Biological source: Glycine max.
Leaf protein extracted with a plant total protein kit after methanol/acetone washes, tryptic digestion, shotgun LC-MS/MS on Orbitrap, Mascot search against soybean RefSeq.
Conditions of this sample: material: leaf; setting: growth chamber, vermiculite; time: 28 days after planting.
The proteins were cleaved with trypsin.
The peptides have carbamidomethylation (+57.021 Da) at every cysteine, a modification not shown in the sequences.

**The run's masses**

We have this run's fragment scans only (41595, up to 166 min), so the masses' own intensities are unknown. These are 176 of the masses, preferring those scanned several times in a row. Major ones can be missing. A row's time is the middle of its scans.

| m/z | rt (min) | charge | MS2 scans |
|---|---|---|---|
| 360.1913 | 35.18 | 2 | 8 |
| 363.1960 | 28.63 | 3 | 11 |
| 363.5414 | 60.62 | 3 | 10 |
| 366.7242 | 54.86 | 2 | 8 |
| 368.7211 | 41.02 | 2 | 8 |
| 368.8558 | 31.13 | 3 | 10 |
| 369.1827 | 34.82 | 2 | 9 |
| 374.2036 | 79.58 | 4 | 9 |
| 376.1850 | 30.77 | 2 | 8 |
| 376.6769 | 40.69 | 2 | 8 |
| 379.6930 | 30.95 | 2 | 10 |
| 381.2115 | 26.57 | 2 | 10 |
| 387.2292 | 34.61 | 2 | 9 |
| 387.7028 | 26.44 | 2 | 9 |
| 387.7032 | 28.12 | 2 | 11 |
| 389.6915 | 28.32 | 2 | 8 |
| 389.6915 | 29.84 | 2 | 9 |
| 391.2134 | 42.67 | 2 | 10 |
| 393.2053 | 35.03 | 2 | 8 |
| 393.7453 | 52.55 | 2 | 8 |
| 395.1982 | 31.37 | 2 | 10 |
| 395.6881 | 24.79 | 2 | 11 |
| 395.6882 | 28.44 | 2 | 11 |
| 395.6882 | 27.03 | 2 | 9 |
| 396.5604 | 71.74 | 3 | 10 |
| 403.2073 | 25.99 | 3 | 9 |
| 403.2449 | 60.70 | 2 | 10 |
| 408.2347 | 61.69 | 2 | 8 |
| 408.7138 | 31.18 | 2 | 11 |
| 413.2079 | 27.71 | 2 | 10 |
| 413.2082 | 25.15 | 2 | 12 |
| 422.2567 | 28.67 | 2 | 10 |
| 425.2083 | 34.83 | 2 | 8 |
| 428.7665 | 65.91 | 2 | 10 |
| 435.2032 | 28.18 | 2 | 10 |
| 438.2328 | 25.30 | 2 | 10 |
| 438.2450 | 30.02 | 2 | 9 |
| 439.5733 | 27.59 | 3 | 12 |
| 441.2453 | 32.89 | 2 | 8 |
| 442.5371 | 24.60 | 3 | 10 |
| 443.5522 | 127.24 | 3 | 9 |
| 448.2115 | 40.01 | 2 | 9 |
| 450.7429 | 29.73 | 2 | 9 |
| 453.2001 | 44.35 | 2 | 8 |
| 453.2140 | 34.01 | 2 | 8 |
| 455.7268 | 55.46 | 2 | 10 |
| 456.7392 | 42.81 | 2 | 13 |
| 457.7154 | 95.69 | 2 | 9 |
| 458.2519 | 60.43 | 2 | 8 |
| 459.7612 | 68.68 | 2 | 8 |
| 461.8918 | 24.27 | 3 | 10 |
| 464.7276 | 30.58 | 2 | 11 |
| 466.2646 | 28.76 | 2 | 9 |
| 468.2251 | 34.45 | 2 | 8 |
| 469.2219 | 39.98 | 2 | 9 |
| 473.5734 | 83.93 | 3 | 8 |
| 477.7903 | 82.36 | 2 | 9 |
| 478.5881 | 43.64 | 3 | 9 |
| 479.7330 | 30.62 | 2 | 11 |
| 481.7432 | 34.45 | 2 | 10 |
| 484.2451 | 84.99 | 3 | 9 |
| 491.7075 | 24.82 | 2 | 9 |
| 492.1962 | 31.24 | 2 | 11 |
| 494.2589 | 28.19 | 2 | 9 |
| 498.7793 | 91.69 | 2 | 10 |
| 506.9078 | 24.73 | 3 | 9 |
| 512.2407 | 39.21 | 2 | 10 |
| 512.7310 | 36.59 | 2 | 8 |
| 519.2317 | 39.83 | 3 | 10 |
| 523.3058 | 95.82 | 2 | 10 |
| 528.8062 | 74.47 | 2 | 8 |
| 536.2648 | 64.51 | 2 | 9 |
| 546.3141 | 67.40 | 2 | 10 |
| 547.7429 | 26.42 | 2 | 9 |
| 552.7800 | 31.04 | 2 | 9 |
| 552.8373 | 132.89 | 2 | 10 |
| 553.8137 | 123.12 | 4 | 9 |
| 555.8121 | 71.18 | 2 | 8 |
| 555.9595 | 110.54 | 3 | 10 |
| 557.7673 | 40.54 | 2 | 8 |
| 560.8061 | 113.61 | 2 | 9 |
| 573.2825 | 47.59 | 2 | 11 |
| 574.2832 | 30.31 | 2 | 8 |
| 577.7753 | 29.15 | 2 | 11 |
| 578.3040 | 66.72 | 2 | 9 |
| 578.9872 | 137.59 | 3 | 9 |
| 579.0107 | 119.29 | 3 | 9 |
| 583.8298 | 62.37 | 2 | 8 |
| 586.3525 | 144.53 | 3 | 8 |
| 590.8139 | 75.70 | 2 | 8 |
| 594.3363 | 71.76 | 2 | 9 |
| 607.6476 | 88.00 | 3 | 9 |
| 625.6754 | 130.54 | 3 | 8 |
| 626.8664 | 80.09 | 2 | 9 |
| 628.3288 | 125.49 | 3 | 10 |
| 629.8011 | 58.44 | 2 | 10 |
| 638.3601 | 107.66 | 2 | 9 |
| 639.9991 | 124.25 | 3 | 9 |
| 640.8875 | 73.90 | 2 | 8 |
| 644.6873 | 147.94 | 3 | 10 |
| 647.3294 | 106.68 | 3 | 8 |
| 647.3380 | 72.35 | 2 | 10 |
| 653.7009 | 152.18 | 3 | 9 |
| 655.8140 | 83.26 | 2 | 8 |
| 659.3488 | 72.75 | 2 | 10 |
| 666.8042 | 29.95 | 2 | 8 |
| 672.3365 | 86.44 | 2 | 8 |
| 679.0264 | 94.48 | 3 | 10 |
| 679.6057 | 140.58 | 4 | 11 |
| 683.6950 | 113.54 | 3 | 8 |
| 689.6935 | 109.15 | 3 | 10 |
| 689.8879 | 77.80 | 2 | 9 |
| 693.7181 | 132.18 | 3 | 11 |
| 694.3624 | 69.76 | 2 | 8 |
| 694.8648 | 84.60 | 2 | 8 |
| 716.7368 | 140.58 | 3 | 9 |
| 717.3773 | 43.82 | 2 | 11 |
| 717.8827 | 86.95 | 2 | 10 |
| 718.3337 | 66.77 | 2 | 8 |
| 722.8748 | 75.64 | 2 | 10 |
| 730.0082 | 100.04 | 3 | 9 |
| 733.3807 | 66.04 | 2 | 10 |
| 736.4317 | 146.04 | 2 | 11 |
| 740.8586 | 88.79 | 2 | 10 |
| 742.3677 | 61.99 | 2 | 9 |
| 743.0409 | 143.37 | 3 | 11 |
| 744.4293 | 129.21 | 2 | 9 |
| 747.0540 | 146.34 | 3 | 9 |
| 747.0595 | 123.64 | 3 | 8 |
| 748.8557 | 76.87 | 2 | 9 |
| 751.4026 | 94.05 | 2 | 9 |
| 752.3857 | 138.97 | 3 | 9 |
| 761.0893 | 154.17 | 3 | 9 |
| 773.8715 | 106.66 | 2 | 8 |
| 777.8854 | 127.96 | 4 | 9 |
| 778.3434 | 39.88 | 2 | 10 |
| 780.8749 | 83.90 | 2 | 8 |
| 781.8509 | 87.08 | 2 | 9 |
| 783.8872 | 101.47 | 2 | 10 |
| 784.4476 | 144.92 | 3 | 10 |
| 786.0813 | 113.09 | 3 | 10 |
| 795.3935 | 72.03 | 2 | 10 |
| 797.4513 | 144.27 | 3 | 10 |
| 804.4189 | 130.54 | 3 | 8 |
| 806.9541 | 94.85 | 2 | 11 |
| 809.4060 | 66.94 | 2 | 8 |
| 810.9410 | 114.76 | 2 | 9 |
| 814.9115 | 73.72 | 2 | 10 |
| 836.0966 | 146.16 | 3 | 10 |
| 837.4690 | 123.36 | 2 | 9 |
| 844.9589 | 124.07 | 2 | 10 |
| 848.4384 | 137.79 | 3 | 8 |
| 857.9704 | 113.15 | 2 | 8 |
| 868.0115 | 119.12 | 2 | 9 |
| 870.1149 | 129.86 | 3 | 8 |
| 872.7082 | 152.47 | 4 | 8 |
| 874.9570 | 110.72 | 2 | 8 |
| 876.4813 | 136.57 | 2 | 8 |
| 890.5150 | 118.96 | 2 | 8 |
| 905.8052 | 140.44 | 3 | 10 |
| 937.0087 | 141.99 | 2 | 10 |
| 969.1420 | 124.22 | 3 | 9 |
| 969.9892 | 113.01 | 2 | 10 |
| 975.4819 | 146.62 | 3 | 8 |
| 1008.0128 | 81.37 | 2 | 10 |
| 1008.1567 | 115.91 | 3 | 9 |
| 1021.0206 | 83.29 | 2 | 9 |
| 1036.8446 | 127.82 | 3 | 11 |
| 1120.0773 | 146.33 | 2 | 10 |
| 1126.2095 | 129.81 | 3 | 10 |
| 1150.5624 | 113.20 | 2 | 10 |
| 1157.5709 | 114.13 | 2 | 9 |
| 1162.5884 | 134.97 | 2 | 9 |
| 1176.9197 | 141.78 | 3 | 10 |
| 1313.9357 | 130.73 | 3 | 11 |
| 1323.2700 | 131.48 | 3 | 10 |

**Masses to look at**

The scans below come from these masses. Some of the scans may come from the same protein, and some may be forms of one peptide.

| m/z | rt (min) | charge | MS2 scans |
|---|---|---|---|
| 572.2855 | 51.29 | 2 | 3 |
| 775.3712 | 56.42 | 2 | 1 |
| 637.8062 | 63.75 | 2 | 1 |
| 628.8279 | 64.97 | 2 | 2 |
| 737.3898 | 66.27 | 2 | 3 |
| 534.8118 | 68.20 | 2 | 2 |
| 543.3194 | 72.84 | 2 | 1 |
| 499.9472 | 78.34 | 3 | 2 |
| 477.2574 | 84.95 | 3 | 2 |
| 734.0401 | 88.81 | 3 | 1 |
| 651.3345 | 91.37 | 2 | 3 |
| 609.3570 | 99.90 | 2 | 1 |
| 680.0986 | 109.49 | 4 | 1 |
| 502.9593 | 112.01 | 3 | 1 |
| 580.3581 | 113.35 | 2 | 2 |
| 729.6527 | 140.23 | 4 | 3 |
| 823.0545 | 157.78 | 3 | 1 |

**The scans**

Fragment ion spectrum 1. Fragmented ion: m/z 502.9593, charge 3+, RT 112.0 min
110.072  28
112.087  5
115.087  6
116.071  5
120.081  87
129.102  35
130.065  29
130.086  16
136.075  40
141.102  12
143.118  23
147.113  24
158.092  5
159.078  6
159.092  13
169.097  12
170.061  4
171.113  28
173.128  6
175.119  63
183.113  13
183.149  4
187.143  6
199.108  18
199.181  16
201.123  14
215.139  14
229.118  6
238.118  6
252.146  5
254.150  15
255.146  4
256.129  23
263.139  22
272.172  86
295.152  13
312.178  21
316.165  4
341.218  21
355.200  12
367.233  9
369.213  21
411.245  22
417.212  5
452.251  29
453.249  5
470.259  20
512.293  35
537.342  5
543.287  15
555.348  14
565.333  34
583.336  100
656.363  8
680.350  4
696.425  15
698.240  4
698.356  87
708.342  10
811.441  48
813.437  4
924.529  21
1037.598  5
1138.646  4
Rank 1: PTGITLLLDATVHR 90%
Explained peaks: 175.119 y1 | 312.178 y2 | 411.245 y3 | 512.293 y4 | 698.356 y6 | 811.441 y7 | 1037.598 y9 | 1138.646 y10 | 199.108 b2 | 256.129 b3 | 369.213 b4 | 470.259 b5 | 583.336 b6 | 696.425 b7 | 924.529 b9 | 158.092 y1-NH3 | 295.152 y2-NH3 | 680.350 y6-H2O | 238.118 b3-H2O | 452.251 b5-H2O | 565.333 b6-H2O | 171.113 a2 | 341.218 a4 | 555.348 a6 | 159.078 int. TG | 173.128 int. TV-CO | 183.113 int. TV-H2O | 187.143 int. IT-CO | 201.123 int. TV | 215.139 int. IT | 229.118 int. LD | 110.072 immonium H | 112.087 immonium R-NH3

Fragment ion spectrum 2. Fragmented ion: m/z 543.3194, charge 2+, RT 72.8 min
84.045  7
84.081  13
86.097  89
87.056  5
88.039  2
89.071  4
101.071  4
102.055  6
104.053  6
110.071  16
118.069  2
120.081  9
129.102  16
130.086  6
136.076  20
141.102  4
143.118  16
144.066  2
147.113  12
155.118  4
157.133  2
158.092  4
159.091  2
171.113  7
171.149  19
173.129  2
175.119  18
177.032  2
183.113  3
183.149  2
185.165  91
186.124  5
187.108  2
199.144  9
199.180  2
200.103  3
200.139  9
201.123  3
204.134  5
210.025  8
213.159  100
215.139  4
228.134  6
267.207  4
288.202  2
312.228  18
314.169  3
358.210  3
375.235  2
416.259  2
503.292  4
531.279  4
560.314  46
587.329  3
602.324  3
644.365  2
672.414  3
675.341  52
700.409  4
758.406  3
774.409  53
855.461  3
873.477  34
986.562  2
Rank 1: VLVVDGGASLR 99%
From: 4-hydroxy-4-methyl-2-oxoglutarate aldolase (LOC100500691, A0A0R0FDV1)
Explained peaks: 175.119 y1 | 288.202 y2 | 375.235 y3 | 503.292 y5 | 560.314 y6 | 675.341 y7 | 774.409 y8 | 873.477 y9 | 986.562 y10 | 213.159 b2 | 312.228 b3 | 158.092 y1-NH3 | 358.210 y3-NH3 | 855.461 y9-H2O | 185.165 a2 | 171.149 int. VV-CO | 173.129 int. SL-CO | 183.113 int. SL-H2O | 199.144 int. VV | 201.123 int. SL | 314.169 int. VVD | 86.097 immonium L/I | 88.039 immonium D

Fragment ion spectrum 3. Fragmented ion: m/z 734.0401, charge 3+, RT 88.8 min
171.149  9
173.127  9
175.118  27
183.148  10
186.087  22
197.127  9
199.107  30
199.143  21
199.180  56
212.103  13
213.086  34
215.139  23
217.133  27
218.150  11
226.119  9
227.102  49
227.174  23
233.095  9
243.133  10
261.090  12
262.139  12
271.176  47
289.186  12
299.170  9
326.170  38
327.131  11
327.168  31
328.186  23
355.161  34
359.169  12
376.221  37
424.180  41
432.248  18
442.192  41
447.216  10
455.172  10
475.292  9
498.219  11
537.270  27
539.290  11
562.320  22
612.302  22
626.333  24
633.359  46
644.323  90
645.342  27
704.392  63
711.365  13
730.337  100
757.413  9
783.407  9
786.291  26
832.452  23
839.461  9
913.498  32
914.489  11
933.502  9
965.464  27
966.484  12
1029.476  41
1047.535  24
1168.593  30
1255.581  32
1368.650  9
Rank 1: LIQGYHAMDPELQAASVSAAK 99%
From: Malonate--CoA ligase (LOC100813324, I1KGM8)
Explained peaks: 218.150 y2 | 289.186 y3 | 376.221 y4 | 475.292 y5 | 562.320 y6 | 633.359 y7 | 704.392 y8 | 832.452 y9 | 227.174 b2 | 783.407 b7 | 1029.476 b9 | 1255.581 b11 | 1368.650 b12 | 271.176 y3-H2O | 199.180 a2 | 299.170 int. IQG | 455.172 int. HAMD

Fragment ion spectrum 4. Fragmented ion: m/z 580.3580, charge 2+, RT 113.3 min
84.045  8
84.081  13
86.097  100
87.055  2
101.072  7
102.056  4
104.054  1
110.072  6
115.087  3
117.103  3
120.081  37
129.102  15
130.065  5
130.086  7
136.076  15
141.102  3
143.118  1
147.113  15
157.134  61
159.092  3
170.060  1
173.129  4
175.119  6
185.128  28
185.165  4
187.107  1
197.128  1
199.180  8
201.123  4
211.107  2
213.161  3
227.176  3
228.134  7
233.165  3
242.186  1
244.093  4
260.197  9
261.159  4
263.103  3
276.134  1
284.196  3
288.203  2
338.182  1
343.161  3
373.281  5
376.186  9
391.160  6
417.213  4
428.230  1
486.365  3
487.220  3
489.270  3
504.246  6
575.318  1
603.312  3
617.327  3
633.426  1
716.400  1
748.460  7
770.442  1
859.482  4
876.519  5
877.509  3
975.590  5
Rank 1: AIVQDFLILK 99%
From: PGR5-like protein 1A, chloroplastic (LOC100785186, I1JA15)
Explained peaks: 147.113 y1 | 260.197 y2 | 373.281 y3 | 486.365 y4 | 748.460 y6 | 876.519 y7 | 975.590 y8 | 185.128 b2 | 284.196 b3 | 129.102 y1-H2O | 130.086 y1-NH3 | 242.186 y2-H2O | 157.134 a2 | 185.165 int. IV-CO | 199.180 int. LI-CO | 213.161 int. IV | 227.176 int. LI | 228.134 int. VQ | 233.165 int. FL-CO | 244.093 int. QD | 261.159 int. FL | 263.103 int. DF | 343.161 int. VQD | 376.186 int. DFL | 391.160 int. QDF | 489.270 int. DFLI | 504.246 int. QDFL | 84.045 immonium Q-NH3 | 84.081 immonium K-NH3 | 86.097 immonium L/I | 101.072 immonium Q | 120.081 immonium F

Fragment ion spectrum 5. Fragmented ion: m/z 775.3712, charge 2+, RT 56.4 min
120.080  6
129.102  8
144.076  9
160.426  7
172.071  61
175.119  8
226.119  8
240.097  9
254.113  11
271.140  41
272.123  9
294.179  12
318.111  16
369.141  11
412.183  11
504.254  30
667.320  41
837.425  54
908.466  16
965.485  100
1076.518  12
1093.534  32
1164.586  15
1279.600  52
Rank 1: NGVDAQGAGIYGSQGR 99%
From: Protein LHCP TRANSLOCATION DEFECT (LOC100500557, I1JFS5)
Explained peaks: 175.119 y1 | 504.254 y5 | 667.320 y6 | 837.425 y8 | 908.466 y9 | 965.485 y10 | 1093.534 y11 | 1164.586 y12 | 1279.600 y13 | 172.071 b2 | 271.140 b3 | 1076.518 y11-NH3 | 254.113 b3-NH3 | 369.141 b4-NH3 | 144.076 a2 | 272.123 int. GVD

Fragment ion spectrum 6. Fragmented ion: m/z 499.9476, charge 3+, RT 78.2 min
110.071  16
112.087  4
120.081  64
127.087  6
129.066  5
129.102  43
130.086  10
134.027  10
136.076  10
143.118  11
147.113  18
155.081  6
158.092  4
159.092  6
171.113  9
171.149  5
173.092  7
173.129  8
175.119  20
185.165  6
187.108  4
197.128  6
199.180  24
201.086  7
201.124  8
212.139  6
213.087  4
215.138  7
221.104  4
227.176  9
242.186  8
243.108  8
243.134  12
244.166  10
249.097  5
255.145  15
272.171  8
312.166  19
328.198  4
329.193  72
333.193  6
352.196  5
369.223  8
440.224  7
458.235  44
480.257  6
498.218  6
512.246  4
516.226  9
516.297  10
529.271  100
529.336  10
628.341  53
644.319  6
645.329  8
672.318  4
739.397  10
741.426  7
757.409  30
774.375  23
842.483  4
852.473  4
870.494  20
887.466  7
Rank 1: LKIEGSEIVAEGPR 98%
From: a variant or close relative of PGR5-like protein 1A, chloroplastic (LOC100785186, I1JA15)
Explained peaks: 175.119 y1 | 272.171 y2 | 329.193 y3 | 458.235 y4 | 529.271 y5 | 628.341 y6 | 741.426 y7 | 242.186 b2 | 757.409 b7 | 870.494 b8 | 158.092 y1-NH3 | 255.145 y2-NH3 | 312.166 y3-NH3 | 440.224 y4-H2O | 512.246 y5-NH3 | 739.397 b7-H2O | 127.087 int. GP-CO | 143.118 int. VA-CO | 155.081 int. GP | 171.113 int. VA | 173.092 int. AE-CO | 201.086 int. AE | 215.138 int. IE-CO | 243.134 int. IE | 112.087 immonium R-NH3

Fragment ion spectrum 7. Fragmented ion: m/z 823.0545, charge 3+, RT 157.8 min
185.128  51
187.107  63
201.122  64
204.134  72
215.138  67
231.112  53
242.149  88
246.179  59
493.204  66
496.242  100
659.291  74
Rank 1: SVGEMEQEFLQALQAFYYEGK 60%
From: PGR5-like protein 1A, chloroplastic (LOC100785186, I1JA15), if the peptide is right
Explained peaks: 204.134 y2 | 496.242 y4 | 659.291 y5 | 187.107 b2 | 185.128 int. AL | 242.149 int. LQ

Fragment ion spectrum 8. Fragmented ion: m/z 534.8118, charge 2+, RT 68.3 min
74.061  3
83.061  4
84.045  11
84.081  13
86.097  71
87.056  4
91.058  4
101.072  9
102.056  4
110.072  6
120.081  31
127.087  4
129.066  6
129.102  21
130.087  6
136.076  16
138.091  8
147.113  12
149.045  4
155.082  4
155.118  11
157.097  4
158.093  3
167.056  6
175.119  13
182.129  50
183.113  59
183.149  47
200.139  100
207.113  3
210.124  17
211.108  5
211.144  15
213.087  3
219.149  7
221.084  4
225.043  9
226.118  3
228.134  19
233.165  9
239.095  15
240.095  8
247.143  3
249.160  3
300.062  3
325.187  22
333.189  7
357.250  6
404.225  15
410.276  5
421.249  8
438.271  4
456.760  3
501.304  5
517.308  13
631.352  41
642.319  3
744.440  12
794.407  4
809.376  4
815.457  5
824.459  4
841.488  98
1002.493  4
Rank 1: QVPINIAGTR 99%
From: 4-hydroxy-4-methyl-2-oxoglutarate aldolase (LOC100500691, A0A0R0FDV1)
Explained peaks: 175.119 y1 | 333.189 y3 | 404.225 y4 | 517.308 y5 | 631.352 y6 | 744.440 y7 | 841.488 y8 | 421.249 y8²⁺ | 228.134 b2 | 325.187 b3 | 438.271 b4 | 158.093 y1-NH3 | 824.459 y8-NH3 | 210.124 b2-H2O | 211.108 b2-NH3 | 101.072 a1 | 200.139 a2 | 410.276 a4 | 129.066 int. AG | 183.149 int. PI-CO | 211.144 int. PI | 74.061 immonium T | 84.045 immonium Q-NH3 | 86.097 immonium L/I | 87.056 immonium N

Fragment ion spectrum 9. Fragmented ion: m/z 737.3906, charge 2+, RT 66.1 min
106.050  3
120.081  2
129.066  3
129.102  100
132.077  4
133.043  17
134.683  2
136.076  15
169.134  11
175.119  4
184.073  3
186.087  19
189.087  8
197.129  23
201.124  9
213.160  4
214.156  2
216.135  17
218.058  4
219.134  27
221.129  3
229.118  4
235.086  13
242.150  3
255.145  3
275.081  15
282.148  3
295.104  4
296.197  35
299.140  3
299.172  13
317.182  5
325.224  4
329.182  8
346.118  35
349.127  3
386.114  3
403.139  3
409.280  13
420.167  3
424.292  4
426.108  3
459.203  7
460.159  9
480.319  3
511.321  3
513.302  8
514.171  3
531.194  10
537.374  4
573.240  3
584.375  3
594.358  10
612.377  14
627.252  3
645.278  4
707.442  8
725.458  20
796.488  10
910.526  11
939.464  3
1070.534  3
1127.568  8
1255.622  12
Rank 1: TSKPVVIANCGQLS 99%
From: Peptidyl-prolyl cis-trans isomerase (CYP1, A0A0R0HEL8)
Explained peaks: 106.050 y1 | 219.134 y2 | 189.087 b2 | 317.182 b3 | 513.302 b5 | 612.377 b6 | 725.458 b7 | 796.488 b8 | 910.526 b9 | 1127.568 b11 | 1255.622 b12 | 201.124 y2-H2O | 329.182 y3-H2O | 299.172 b3-H2O | 594.358 b6-H2O | 707.442 b7-H2O | 584.375 a6 | 296.197 int. PVV | 325.224 int. KPV | 346.118 int. ANC | 403.139 int. ANCG | 409.280 int. PVVI | 424.292 int. KPVV | 459.203 int. IANC | 460.159 int. NCGQ | 480.319 int. PVVIA | 133.043 immonium C(cam)

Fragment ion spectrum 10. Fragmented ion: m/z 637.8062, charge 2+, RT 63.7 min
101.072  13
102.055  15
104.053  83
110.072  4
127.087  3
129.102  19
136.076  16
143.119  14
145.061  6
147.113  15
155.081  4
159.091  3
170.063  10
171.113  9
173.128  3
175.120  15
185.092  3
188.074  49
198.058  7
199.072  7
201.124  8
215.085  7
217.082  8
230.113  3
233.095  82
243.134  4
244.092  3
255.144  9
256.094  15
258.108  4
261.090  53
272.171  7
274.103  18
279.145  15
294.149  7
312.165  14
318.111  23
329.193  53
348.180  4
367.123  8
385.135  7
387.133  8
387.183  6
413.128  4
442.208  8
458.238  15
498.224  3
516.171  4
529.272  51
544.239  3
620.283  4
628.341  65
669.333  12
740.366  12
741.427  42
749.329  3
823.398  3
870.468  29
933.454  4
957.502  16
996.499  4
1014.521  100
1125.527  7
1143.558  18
Rank 1: MEGSEIVAEGPR 99%
From: PGR5-like protein 1A, chloroplastic (LOC100785186, I1JA15)
Explained peaks: 175.120 y1 | 272.171 y2 | 329.193 y3 | 458.238 y4 | 529.272 y5 | 628.341 y6 | 741.427 y7 | 870.468 y8 | 957.502 y9 | 1014.521 y10 | 1143.558 y11 | 261.090 b2 | 318.111 b3 | 255.144 y2-NH3 | 312.165 y3-NH3 | 387.133 b4-H2O | 516.171 b5-H2O | 233.095 a2 | 127.087 int. GP-CO | 143.119 int. VA-CO | 145.061 int. GS | 155.081 int. GP | 171.113 int. VA | 199.072 int. SE-H2O | 217.082 int. SE | 243.134 int. EI | 256.094 int. EGS-H2O | 258.108 int. AEG | 274.103 int. EGS | 102.055 immonium E | 104.053 immonium M

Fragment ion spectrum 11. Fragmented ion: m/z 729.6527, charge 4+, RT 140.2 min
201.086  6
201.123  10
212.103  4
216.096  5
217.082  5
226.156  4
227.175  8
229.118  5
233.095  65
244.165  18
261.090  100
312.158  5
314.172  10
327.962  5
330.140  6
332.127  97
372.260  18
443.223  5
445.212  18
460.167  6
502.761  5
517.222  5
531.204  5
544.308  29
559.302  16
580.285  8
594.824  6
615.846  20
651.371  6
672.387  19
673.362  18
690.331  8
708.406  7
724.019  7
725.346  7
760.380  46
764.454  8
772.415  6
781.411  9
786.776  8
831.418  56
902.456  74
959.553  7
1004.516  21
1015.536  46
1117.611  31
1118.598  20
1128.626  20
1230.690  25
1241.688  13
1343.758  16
Rank 1: MEALLSQNIHPVDILLLLAASEGDKPK 99%
From: Protein LHCP TRANSLOCATION DEFECT (LOC100500557, I1JFS5)
Explained peaks: 244.165 y2 | 372.260 y3 | 544.308 y5 | 760.380 y7 | 831.418 y8 | 902.456 y9 | 1015.536 y10 | 1128.626 y11 | 786.776 y22³⁺ | 261.090 b2 | 332.127 b3 | 445.212 b4 | 781.411 b14²⁺ | 226.156 y2-H2O | 443.223 y9-NH3²⁺ | 233.095 a2 | 201.086 int. EA | 201.123 int. LS | 216.096 int. SQ | 217.082 int. SE | 227.175 int. LL | 229.118 int. DI | 312.158 int. PVD | 314.172 int. EAL | 330.140 int. SQN

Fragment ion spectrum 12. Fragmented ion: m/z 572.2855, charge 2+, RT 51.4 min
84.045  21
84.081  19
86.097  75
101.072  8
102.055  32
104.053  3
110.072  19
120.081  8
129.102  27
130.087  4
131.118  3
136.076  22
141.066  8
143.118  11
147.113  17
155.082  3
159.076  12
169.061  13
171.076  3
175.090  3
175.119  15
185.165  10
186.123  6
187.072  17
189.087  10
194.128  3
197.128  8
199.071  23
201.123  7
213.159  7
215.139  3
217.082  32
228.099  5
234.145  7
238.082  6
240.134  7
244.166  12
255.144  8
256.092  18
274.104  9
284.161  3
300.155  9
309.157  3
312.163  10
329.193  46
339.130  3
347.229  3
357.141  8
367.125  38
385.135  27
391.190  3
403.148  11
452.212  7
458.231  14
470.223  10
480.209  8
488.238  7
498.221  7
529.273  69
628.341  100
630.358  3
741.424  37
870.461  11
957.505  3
Against scan 10, this peptide measures about 131.04 Da lighter. Shared peaks include scan 10's y1, y3, y4, y5, y6, y7, y8 and y9. Shifted by that mass: scan 10's b3 to 187.072 (b2 here).
Rank 1: EGSEIVAEGPR 99%
From: PGR5-like protein 1A, chloroplastic (LOC100785186, I1JA15)
Explained peaks: 175.119 y1 | 329.193 y3 | 458.231 y4 | 529.273 y5 | 628.341 y6 | 741.424 y7 | 870.461 y8 | 957.505 y9 | 187.072 b2 | 274.104 b3 | 403.148 b4 | 255.144 y2-NH3 | 312.163 y3-NH3 | 169.061 b2-H2O | 256.092 b3-H2O | 385.135 b4-H2O | 498.221 b5-H2O | 102.055 a1 | 159.076 a2 | 155.082 int. GP | 185.165 int. IV-CO | 189.087 int. SE-CO | 199.071 int. SE-H2O | 213.159 int. IV | 217.082 int. SE | 300.155 int. VAE | 84.045 immonium E-H2O | 86.097 immonium L/I

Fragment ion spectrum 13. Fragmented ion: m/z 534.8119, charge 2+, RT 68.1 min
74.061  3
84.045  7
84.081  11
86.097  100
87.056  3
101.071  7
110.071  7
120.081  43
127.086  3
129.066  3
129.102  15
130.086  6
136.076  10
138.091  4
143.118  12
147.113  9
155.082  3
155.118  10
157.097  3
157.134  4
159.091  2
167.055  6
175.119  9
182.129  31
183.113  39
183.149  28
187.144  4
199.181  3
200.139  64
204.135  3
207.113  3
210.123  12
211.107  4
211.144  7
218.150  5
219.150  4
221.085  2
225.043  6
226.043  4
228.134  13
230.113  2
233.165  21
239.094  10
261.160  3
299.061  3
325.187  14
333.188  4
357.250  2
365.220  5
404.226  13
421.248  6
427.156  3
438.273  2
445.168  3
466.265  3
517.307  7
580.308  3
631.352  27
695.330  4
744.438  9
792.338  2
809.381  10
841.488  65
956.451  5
Same precursor as scan 8 and at about the same time. Recurring here: scan 8's y1, y3, y4, y5, y6, y7, y8 and y8²⁺.
Rank 1: QVPINIAGTR 99%
From: 4-hydroxy-4-methyl-2-oxoglutarate aldolase (LOC100500691, A0A0R0FDV1)
Explained peaks: 175.119 y1 | 333.188 y3 | 404.226 y4 | 517.307 y5 | 631.352 y6 | 744.438 y7 | 841.488 y8 | 421.248 y8²⁺ | 228.134 b2 | 325.187 b3 | 438.273 b4 | 210.123 b2-H2O | 211.107 b2-NH3 | 101.071 a1 | 200.139 a2 | 129.066 int. AG | 183.149 int. PI-CO | 211.144 int. PI | 230.113 int. AGT | 74.061 immonium T | 84.045 immonium Q-NH3 | 86.097 immonium L/I | 87.056 immonium N
Probable second peptide in the scan: IFNDNTFAK, charge 2, m/z 535.27; its peaks: 147.113 y1 | 218.150 y2 | 261.160 b2 | 365.220 y3 | 466.265 y4 | 580.308 y5 | 809.381 y7 | 956.451 y8

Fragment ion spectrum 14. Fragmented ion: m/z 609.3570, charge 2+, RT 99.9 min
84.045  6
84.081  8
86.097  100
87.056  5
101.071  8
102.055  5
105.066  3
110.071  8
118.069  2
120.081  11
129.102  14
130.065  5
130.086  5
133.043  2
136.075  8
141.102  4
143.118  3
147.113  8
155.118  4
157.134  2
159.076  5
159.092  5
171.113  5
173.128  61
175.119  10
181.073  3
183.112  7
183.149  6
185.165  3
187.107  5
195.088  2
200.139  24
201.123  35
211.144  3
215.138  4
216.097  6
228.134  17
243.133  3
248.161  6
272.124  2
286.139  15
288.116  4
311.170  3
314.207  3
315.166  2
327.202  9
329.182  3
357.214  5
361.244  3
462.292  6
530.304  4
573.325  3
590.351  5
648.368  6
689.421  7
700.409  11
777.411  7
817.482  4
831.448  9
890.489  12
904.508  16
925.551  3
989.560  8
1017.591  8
Rank 1: SIISQVQTLTK 99%
From: Malonate--CoA ligase (LOC100813324, I1KGM8)
Explained peaks: 147.113 y1 | 248.161 y2 | 361.244 y3 | 462.292 y4 | 590.351 y5 | 689.421 y6 | 817.482 y7 | 904.508 y8 | 1017.591 y9 | 201.123 b2 | 314.207 b3 | 129.102 y1-H2O | 130.086 y1-NH3 | 573.325 y5-NH3 | 183.112 b2-H2O | 173.128 a2 | 200.139 int. QV-CO | 215.138 int. TL | 216.097 int. SQ | 228.134 int. QV | 311.170 int. ISQ-H2O | 315.166 int. SQV | 329.182 int. ISQ | 84.045 immonium Q-NH3 | 84.081 immonium K-NH3 | 86.097 immonium L/I | 101.071 immonium Q

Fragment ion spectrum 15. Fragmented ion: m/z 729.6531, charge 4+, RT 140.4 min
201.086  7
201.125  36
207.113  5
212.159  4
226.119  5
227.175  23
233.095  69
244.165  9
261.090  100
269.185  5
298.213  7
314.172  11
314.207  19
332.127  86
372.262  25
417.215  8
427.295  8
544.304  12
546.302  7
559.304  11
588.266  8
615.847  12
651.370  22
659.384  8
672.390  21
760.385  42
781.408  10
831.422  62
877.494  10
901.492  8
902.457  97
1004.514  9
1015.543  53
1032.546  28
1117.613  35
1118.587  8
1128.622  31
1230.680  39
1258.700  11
The same precursor as scan 11 and at about the same time. The peaks in common include that scan's y2, y3, y5, y7, y8, y9, y10 and y11.
Rank 1: MEALLSQNIHPVDILLLLAASEGDKPK 90%
From: Protein LHCP TRANSLOCATION DEFECT (LOC100500557, I1JFS5)
Explained peaks: 244.165 y2 | 372.262 y3 | 544.304 y5 | 760.385 y7 | 831.422 y8 | 902.457 y9 | 1015.543 y10 | 1128.622 y11 | 261.090 b2 | 332.127 b3 | 781.408 b14²⁺ | 233.095 a2 | 201.086 int. EA | 201.125 int. LS | 227.175 int. LL | 298.213 int. ALL | 314.172 int. EAL | 314.207 int. LLS

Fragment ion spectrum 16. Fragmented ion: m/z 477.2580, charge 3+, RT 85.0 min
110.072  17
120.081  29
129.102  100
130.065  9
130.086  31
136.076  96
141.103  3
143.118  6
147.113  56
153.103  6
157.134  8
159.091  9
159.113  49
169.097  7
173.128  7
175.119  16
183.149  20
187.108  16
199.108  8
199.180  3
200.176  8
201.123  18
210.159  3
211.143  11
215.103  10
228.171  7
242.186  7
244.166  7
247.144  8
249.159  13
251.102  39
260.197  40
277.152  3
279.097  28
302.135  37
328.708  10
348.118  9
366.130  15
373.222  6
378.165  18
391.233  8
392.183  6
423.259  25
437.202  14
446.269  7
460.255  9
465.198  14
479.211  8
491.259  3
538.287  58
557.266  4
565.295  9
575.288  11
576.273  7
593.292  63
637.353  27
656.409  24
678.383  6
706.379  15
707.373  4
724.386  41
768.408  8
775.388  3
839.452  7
Rank 1: KVYSDLSVDYLK 99%
From: PGR5-like protein 1A, chloroplastic (LOC100785186, I1JA15)
Explained peaks: 147.113 y1 | 260.197 y2 | 423.259 y3 | 538.287 y4 | 637.353 y5 | 724.386 y6 | 228.171 b2 | 391.233 b3 | 593.292 b5 | 706.379 b6 | 129.102 y1-H2O | 130.086 y1-NH3 | 242.186 y2-H2O | 210.159 b2-H2O | 211.143 b2-NH3 | 373.222 b3-H2O | 460.255 b4-H2O | 200.176 a2 | 565.295 a5 | 678.383 a6 | 159.113 int. SV-CO | 169.097 int. SV-H2O | 173.128 int. LS-CO | 187.108 int. SV | 201.123 int. LS | 215.103 int. VD | 249.159 int. YL-CO | 251.102 int. YS | 277.152 int. YL | 279.097 int. DY | 302.135 int. SVD | 348.118 int. YSD-H2O | 366.130 int. YSD | 378.165 int. VDY | 392.183 int. DYL | 465.198 int. VYSD | 479.211 int. YSDL | 136.076 immonium Y

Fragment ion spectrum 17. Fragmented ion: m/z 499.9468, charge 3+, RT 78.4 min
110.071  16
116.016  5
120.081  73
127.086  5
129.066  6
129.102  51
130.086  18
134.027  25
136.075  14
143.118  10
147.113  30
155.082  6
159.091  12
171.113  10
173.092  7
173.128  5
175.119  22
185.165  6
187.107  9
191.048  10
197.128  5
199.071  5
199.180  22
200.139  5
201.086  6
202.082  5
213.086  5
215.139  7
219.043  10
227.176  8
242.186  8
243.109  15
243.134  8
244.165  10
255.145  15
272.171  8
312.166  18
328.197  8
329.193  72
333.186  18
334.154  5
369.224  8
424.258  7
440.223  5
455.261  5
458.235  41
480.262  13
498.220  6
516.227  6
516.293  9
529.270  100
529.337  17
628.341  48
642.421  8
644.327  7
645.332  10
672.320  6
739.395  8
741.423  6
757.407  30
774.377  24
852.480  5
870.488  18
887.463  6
The same precursor as scan 6 and at about the same time. Shared peaks include that scan's b8, y1, y2, y3, y4, y5, y6 and y7.
Rank 1: LKIEGSEIVAEGPR 98%
From: a variant or close relative of PGR5-like protein 1A, chloroplastic (LOC100785186, I1JA15)
Explained peaks: 175.119 y1 | 272.171 y2 | 329.193 y3 | 458.235 y4 | 529.270 y5 | 628.341 y6 | 741.423 y7 | 242.186 b2 | 757.407 b7 | 870.488 b8 | 255.145 y2-NH3 | 312.166 y3-NH3 | 440.223 y4-H2O | 739.395 b7-H2O | 852.480 b8-H2O | 127.086 int. GP-CO | 143.118 int. VA-CO | 155.082 int. GP | 171.113 int. VA | 173.092 int. AE-CO | 201.086 int. AE | 215.139 int. IE-CO | 243.134 int. IE

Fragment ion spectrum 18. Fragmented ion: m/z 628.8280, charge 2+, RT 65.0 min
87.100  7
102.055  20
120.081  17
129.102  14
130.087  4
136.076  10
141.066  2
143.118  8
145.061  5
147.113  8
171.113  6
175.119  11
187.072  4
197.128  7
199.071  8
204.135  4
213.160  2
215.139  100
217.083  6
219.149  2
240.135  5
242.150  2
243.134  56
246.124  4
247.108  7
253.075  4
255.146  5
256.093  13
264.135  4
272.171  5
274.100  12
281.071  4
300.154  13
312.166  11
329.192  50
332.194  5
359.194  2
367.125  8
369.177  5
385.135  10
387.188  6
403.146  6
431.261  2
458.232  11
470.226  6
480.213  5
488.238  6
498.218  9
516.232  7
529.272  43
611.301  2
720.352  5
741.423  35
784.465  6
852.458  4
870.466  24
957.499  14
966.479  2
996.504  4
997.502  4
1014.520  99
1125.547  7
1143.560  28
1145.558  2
Against scan 12, the neutral mass is about 113.09 Da heavier. The peaks in common include scan 12's y1, y3, y4, y5, y7, y8 and y9. Moved by the same mass: that scan's b2 to 300.154 (b3 here), b3 to 387.188 (b4 here), b4 to 516.232 (b5 here).
Rank 1: IEGSEIVAEGPR 99%
From: a variant or close relative of PGR5-like protein 1A, chloroplastic (LOC100785186, I1JA15)
Explained peaks: 175.119 y1 | 272.171 y2 | 329.192 y3 | 458.232 y4 | 529.272 y5 | 741.423 y7 | 870.466 y8 | 957.499 y9 | 1014.520 y10 | 1143.560 y11 | 243.134 b2 | 300.154 b3 | 387.188 b4 | 516.232 b5 | 255.146 y2-NH3 | 312.166 y3-NH3 | 852.458 y8-H2O | 996.504 y10-H2O | 997.502 y10-NH3 | 1125.547 y11-H2O | 369.177 b4-H2O | 498.218 b5-H2O | 611.301 b6-H2O | 215.139 a2 | 359.194 a4 | 488.238 a5 | 143.118 int. VA-CO | 145.061 int. GS | 171.113 int. VA | 187.072 int. EG | 199.071 int. SE-H2O | 213.160 int. IV | 217.083 int. SE | 403.146 int. EGSE | 102.055 immonium E

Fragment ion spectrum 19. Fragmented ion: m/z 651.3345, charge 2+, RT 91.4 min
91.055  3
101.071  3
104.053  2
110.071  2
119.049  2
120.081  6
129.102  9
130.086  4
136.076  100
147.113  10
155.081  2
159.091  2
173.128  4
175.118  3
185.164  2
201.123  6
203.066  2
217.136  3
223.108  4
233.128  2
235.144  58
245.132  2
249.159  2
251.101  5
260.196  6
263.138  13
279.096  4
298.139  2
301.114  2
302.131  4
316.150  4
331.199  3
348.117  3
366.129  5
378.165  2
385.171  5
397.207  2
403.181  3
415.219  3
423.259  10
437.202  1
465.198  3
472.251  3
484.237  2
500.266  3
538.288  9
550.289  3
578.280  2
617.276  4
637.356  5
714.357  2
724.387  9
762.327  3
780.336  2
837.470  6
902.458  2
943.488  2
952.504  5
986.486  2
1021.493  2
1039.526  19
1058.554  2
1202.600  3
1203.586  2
Compared with scan 16, this peptide measures about 128.10 Da lighter. Shared peaks include scan 16's y1, y2, y3, y4, y5 and y6. Shifted by that mass: that scan's b3 to 263.138 (b2 here), b5 to 465.198 (b4 here), b6 to 578.280 (b5 here).
Rank 1: VYSDLSVDYLK 99%
From: PGR5-like protein 1A, chloroplastic (LOC100785186, I1JA15)
Explained peaks: 147.113 y1 | 260.196 y2 | 423.259 y3 | 538.288 y4 | 637.356 y5 | 724.387 y6 | 837.470 y7 | 952.504 y8 | 1039.526 y9 | 1202.600 y10 | 263.138 b2 | 465.198 b4 | 578.280 b5 | 129.102 y1-H2O | 130.086 y1-NH3 | 235.144 a2 | 437.202 a4 | 550.289 a5 | 173.128 int. LS-CO | 201.123 int. LS | 203.066 int. SD | 223.108 int. YS-CO | 251.101 int. YS | 279.096 int. DY | 298.139 int. SDL-H2O | 316.150 int. SDL | 348.117 int. YSD-H2O | 366.129 int. YSD | 378.165 int. VDY | 403.181 int. SDLS | 415.219 int. DLSV | 136.076 immonium Y

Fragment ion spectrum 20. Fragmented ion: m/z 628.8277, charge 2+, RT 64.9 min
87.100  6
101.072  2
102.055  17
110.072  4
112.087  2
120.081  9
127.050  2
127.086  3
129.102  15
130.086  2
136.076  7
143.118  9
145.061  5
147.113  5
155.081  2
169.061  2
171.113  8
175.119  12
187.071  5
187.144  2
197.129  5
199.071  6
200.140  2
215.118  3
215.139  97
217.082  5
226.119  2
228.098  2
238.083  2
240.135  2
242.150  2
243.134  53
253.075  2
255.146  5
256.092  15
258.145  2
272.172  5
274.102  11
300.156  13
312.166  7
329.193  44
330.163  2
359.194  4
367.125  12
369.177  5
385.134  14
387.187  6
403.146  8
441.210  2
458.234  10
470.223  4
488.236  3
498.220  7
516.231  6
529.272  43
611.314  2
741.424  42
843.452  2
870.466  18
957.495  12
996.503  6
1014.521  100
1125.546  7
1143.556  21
Same precursor as scan 18 and at about the same time. Shared peaks include scan 18's y3, y4, y5, y7, y8, y9, y10 and y11.
Rank 1: IEGSEIVAEGPR 99%
From: a variant or close relative of PGR5-like protein 1A, chloroplastic (LOC100785186, I1JA15)
Explained peaks: 175.119 y1 | 272.172 y2 | 329.193 y3 | 458.234 y4 | 529.272 y5 | 741.424 y7 | 870.466 y8 | 957.495 y9 | 1014.521 y10 | 1143.556 y11 | 243.134 b2 | 300.156 b3 | 387.187 b4 | 516.231 b5 | 255.146 y2-NH3 | 312.166 y3-NH3 | 441.210 y4-NH3 | 996.503 y10-H2O | 1125.546 y11-H2O | 369.177 b4-H2O | 498.220 b5-H2O | 215.139 a2 | 359.194 a4 | 488.236 a5 | 127.050 int. GS-H2O | 127.086 int. GP-CO | 143.118 int. VA-CO | 145.061 int. GS | 155.081 int. GP | 169.061 int. EG-H2O | 171.113 int. VA | 187.071 int. EG | 199.071 int. SE-H2O | 217.082 int. SE | 256.092 int. EGS-H2O | 274.102 int. EGS | 330.163 int. SEI | 403.146 int. EGSE | 102.055 immonium E | 112.087 immonium R-NH3

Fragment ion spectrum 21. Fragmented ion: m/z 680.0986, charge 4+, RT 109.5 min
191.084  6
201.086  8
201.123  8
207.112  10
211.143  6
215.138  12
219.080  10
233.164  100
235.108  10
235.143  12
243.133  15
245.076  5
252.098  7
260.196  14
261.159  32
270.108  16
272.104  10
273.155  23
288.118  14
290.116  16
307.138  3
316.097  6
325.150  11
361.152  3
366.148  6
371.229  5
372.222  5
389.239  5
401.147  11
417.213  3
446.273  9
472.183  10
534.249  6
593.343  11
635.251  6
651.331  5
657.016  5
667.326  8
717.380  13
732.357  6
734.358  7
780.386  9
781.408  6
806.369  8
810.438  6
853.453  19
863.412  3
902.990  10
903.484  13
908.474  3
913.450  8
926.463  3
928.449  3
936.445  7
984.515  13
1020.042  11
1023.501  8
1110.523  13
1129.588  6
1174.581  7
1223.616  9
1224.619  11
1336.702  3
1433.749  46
Rank 1: FLEASMAYVSGKPILSDKEFDELK 99%
From: PGR5-like protein 1A, chloroplastic (LOC100785186, I1JA15)
Explained peaks: 260.196 y2 | 389.239 y3 | 651.331 y5 | 780.386 y6 | 908.474 y7 | 1023.501 y8 | 1110.523 y9 | 1223.616 y10 | 1336.702 y11 | 1433.749 y12 | 717.380 y12²⁺ | 853.453 y15²⁺ | 902.990 y16²⁺ | 984.515 y17²⁺ | 1020.042 y18²⁺ | 261.159 b2 | 371.229 y3-H2O | 233.164 a2 | 191.084 int. SM-CO | 201.086 int. EA | 201.123 int. LS | 207.112 int. AY-CO | 211.143 int. PI | 215.138 int. LE-CO | 219.080 int. SM | 235.108 int. AY | 243.133 int. LE | 245.076 int. DE | 270.108 int. EAS-H2O | 272.104 int. ASM-H2O | 273.155 int. SGK | 288.118 int. EAS | 290.116 int. ASM | 361.152 int. ASMA | 366.148 int. MAY | 372.222 int. VSGK | 903.484 y16²⁺ 13C | 1224.619 y10 13C

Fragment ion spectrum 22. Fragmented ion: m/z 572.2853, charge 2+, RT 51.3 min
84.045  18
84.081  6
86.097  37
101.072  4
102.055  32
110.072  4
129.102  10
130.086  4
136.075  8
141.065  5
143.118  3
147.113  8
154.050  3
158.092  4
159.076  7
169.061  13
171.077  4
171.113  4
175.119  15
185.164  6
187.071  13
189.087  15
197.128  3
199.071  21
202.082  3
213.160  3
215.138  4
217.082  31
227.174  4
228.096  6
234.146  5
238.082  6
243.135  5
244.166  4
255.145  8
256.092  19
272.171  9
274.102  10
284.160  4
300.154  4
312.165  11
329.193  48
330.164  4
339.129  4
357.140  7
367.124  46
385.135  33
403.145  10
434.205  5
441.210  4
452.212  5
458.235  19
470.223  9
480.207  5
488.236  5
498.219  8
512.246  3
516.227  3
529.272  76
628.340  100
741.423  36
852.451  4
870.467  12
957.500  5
Same precursor as scan 12 and at about the same time. Shared peaks include scan 12's y1, y3, y4, y5, y6, y7, y8 and y9.
Rank 1: EGSEIVAEGPR 99%
From: PGR5-like protein 1A, chloroplastic (LOC100785186, I1JA15)
Explained peaks: 175.119 y1 | 272.171 y2 | 329.193 y3 | 458.235 y4 | 529.272 y5 | 628.340 y6 | 741.423 y7 | 870.467 y8 | 957.500 y9 | 187.071 b2 | 274.102 b3 | 403.145 b4 | 516.227 b5 | 158.092 y1-NH3 | 255.145 y2-NH3 | 312.165 y3-NH3 | 441.210 y4-NH3 | 512.246 y5-NH3 | 852.451 y8-H2O | 169.061 b2-H2O | 256.092 b3-H2O | 385.135 b4-H2O | 498.219 b5-H2O | 102.055 a1 | 159.076 a2 | 488.236 a5 | 143.118 int. VA-CO | 171.113 int. VA | 185.164 int. IV-CO | 189.087 int. SE-CO | 199.071 int. SE-H2O | 213.160 int. IV | 215.138 int. EI-CO | 217.082 int. SE | 243.135 int. EI | 300.154 int. VAE | 330.164 int. SEI | 84.045 immonium E-H2O | 86.097 immonium L/I

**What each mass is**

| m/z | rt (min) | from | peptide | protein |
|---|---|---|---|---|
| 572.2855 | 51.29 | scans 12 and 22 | EGSEIVAEGPR | PGR5-like protein 1A, chloroplastic (I1JA15) |
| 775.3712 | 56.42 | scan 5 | NGVDAQGAGIYGSQGR | Protein LHCP TRANSLOCATION DEFECT (I1JFS5) |
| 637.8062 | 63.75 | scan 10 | MEGSEIVAEGPR | PGR5-like protein 1A, chloroplastic (I1JA15) |
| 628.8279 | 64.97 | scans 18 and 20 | IEGSEIVAEGPR | a variant or close relative of PGR5-like protein 1A, chloroplastic (I1JA15) |
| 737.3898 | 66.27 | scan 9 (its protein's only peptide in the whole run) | TSKPVVIANCGQLS | CYP1 (rests on one peptide) |
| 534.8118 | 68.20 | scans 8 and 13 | QVPINIAGTR | 4-hydroxy-4-methyl-2-oxoglutarate aldolase (A0A0R0FDV1) |
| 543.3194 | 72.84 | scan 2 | VLVVDGGASLR | 4-hydroxy-4-methyl-2-oxoglutarate aldolase (A0A0R0FDV1) |
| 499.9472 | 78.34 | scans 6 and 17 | LKIEGSEIVAEGPR | a variant or close relative of PGR5-like protein 1A, chloroplastic (I1JA15) |
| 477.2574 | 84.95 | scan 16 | KVYSDLSVDYLK | PGR5-like protein 1A, chloroplastic (I1JA15) |
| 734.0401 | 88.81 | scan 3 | LIQGYHAMDPELQAASVSAAK | Malonate--CoA ligase (I1KGM8) |
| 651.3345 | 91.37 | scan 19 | VYSDLSVDYLK | PGR5-like protein 1A, chloroplastic (I1JA15) |
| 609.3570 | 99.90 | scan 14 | SIISQVQTLTK | Malonate--CoA ligase (I1KGM8) |
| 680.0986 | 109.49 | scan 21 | FLEASMAYVSGKPILSDKEFDELK | PGR5-like protein 1A, chloroplastic (I1JA15) |
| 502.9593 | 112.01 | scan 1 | PTGITLLLDATVHR | - |
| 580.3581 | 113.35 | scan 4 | AIVQDFLILK | PGR5-like protein 1A, chloroplastic (I1JA15) |
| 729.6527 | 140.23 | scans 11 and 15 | MEALLSQNIHPVDILLLLAASEGDKPK | Protein LHCP TRANSLOCATION DEFECT (I1JFS5) |
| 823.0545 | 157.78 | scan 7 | SVGEMEQEFLQALQAFYYEGK (uncertain) | PGR5-like protein 1A, chloroplastic (I1JA15), if the peptide is right |

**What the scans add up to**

- Scans 2, 8 and 13: 2 peptides of 4-hydroxy-4-methyl-2-oxoglutarate aldolase (LOC100500691, A0A0R0FDV1). These scans cover residues 66-76 and 134-143 of its 166 residues.
- Scans 3 and 14: 2 peptides of Malonate--CoA ligase (LOC100813324, I1KGM8). These scans cover residues 253-263 and 342-362 of its 606 residues.
- Scans 4, 6, 10, 12, 16, 17, 18, 19, 20, 21 and 22: 8 peptides of PGR5-like protein 1A, chloroplastic (LOC100785186, I1JA15) or of its close relatives. Scan 7 may belong here too.
- Scans 5, 11 and 15: 2 peptides of Protein LHCP TRANSLOCATION DEFECT (LOC100500557, I1JFS5). These scans cover residues 72-87 and 114-140 of its 181 residues.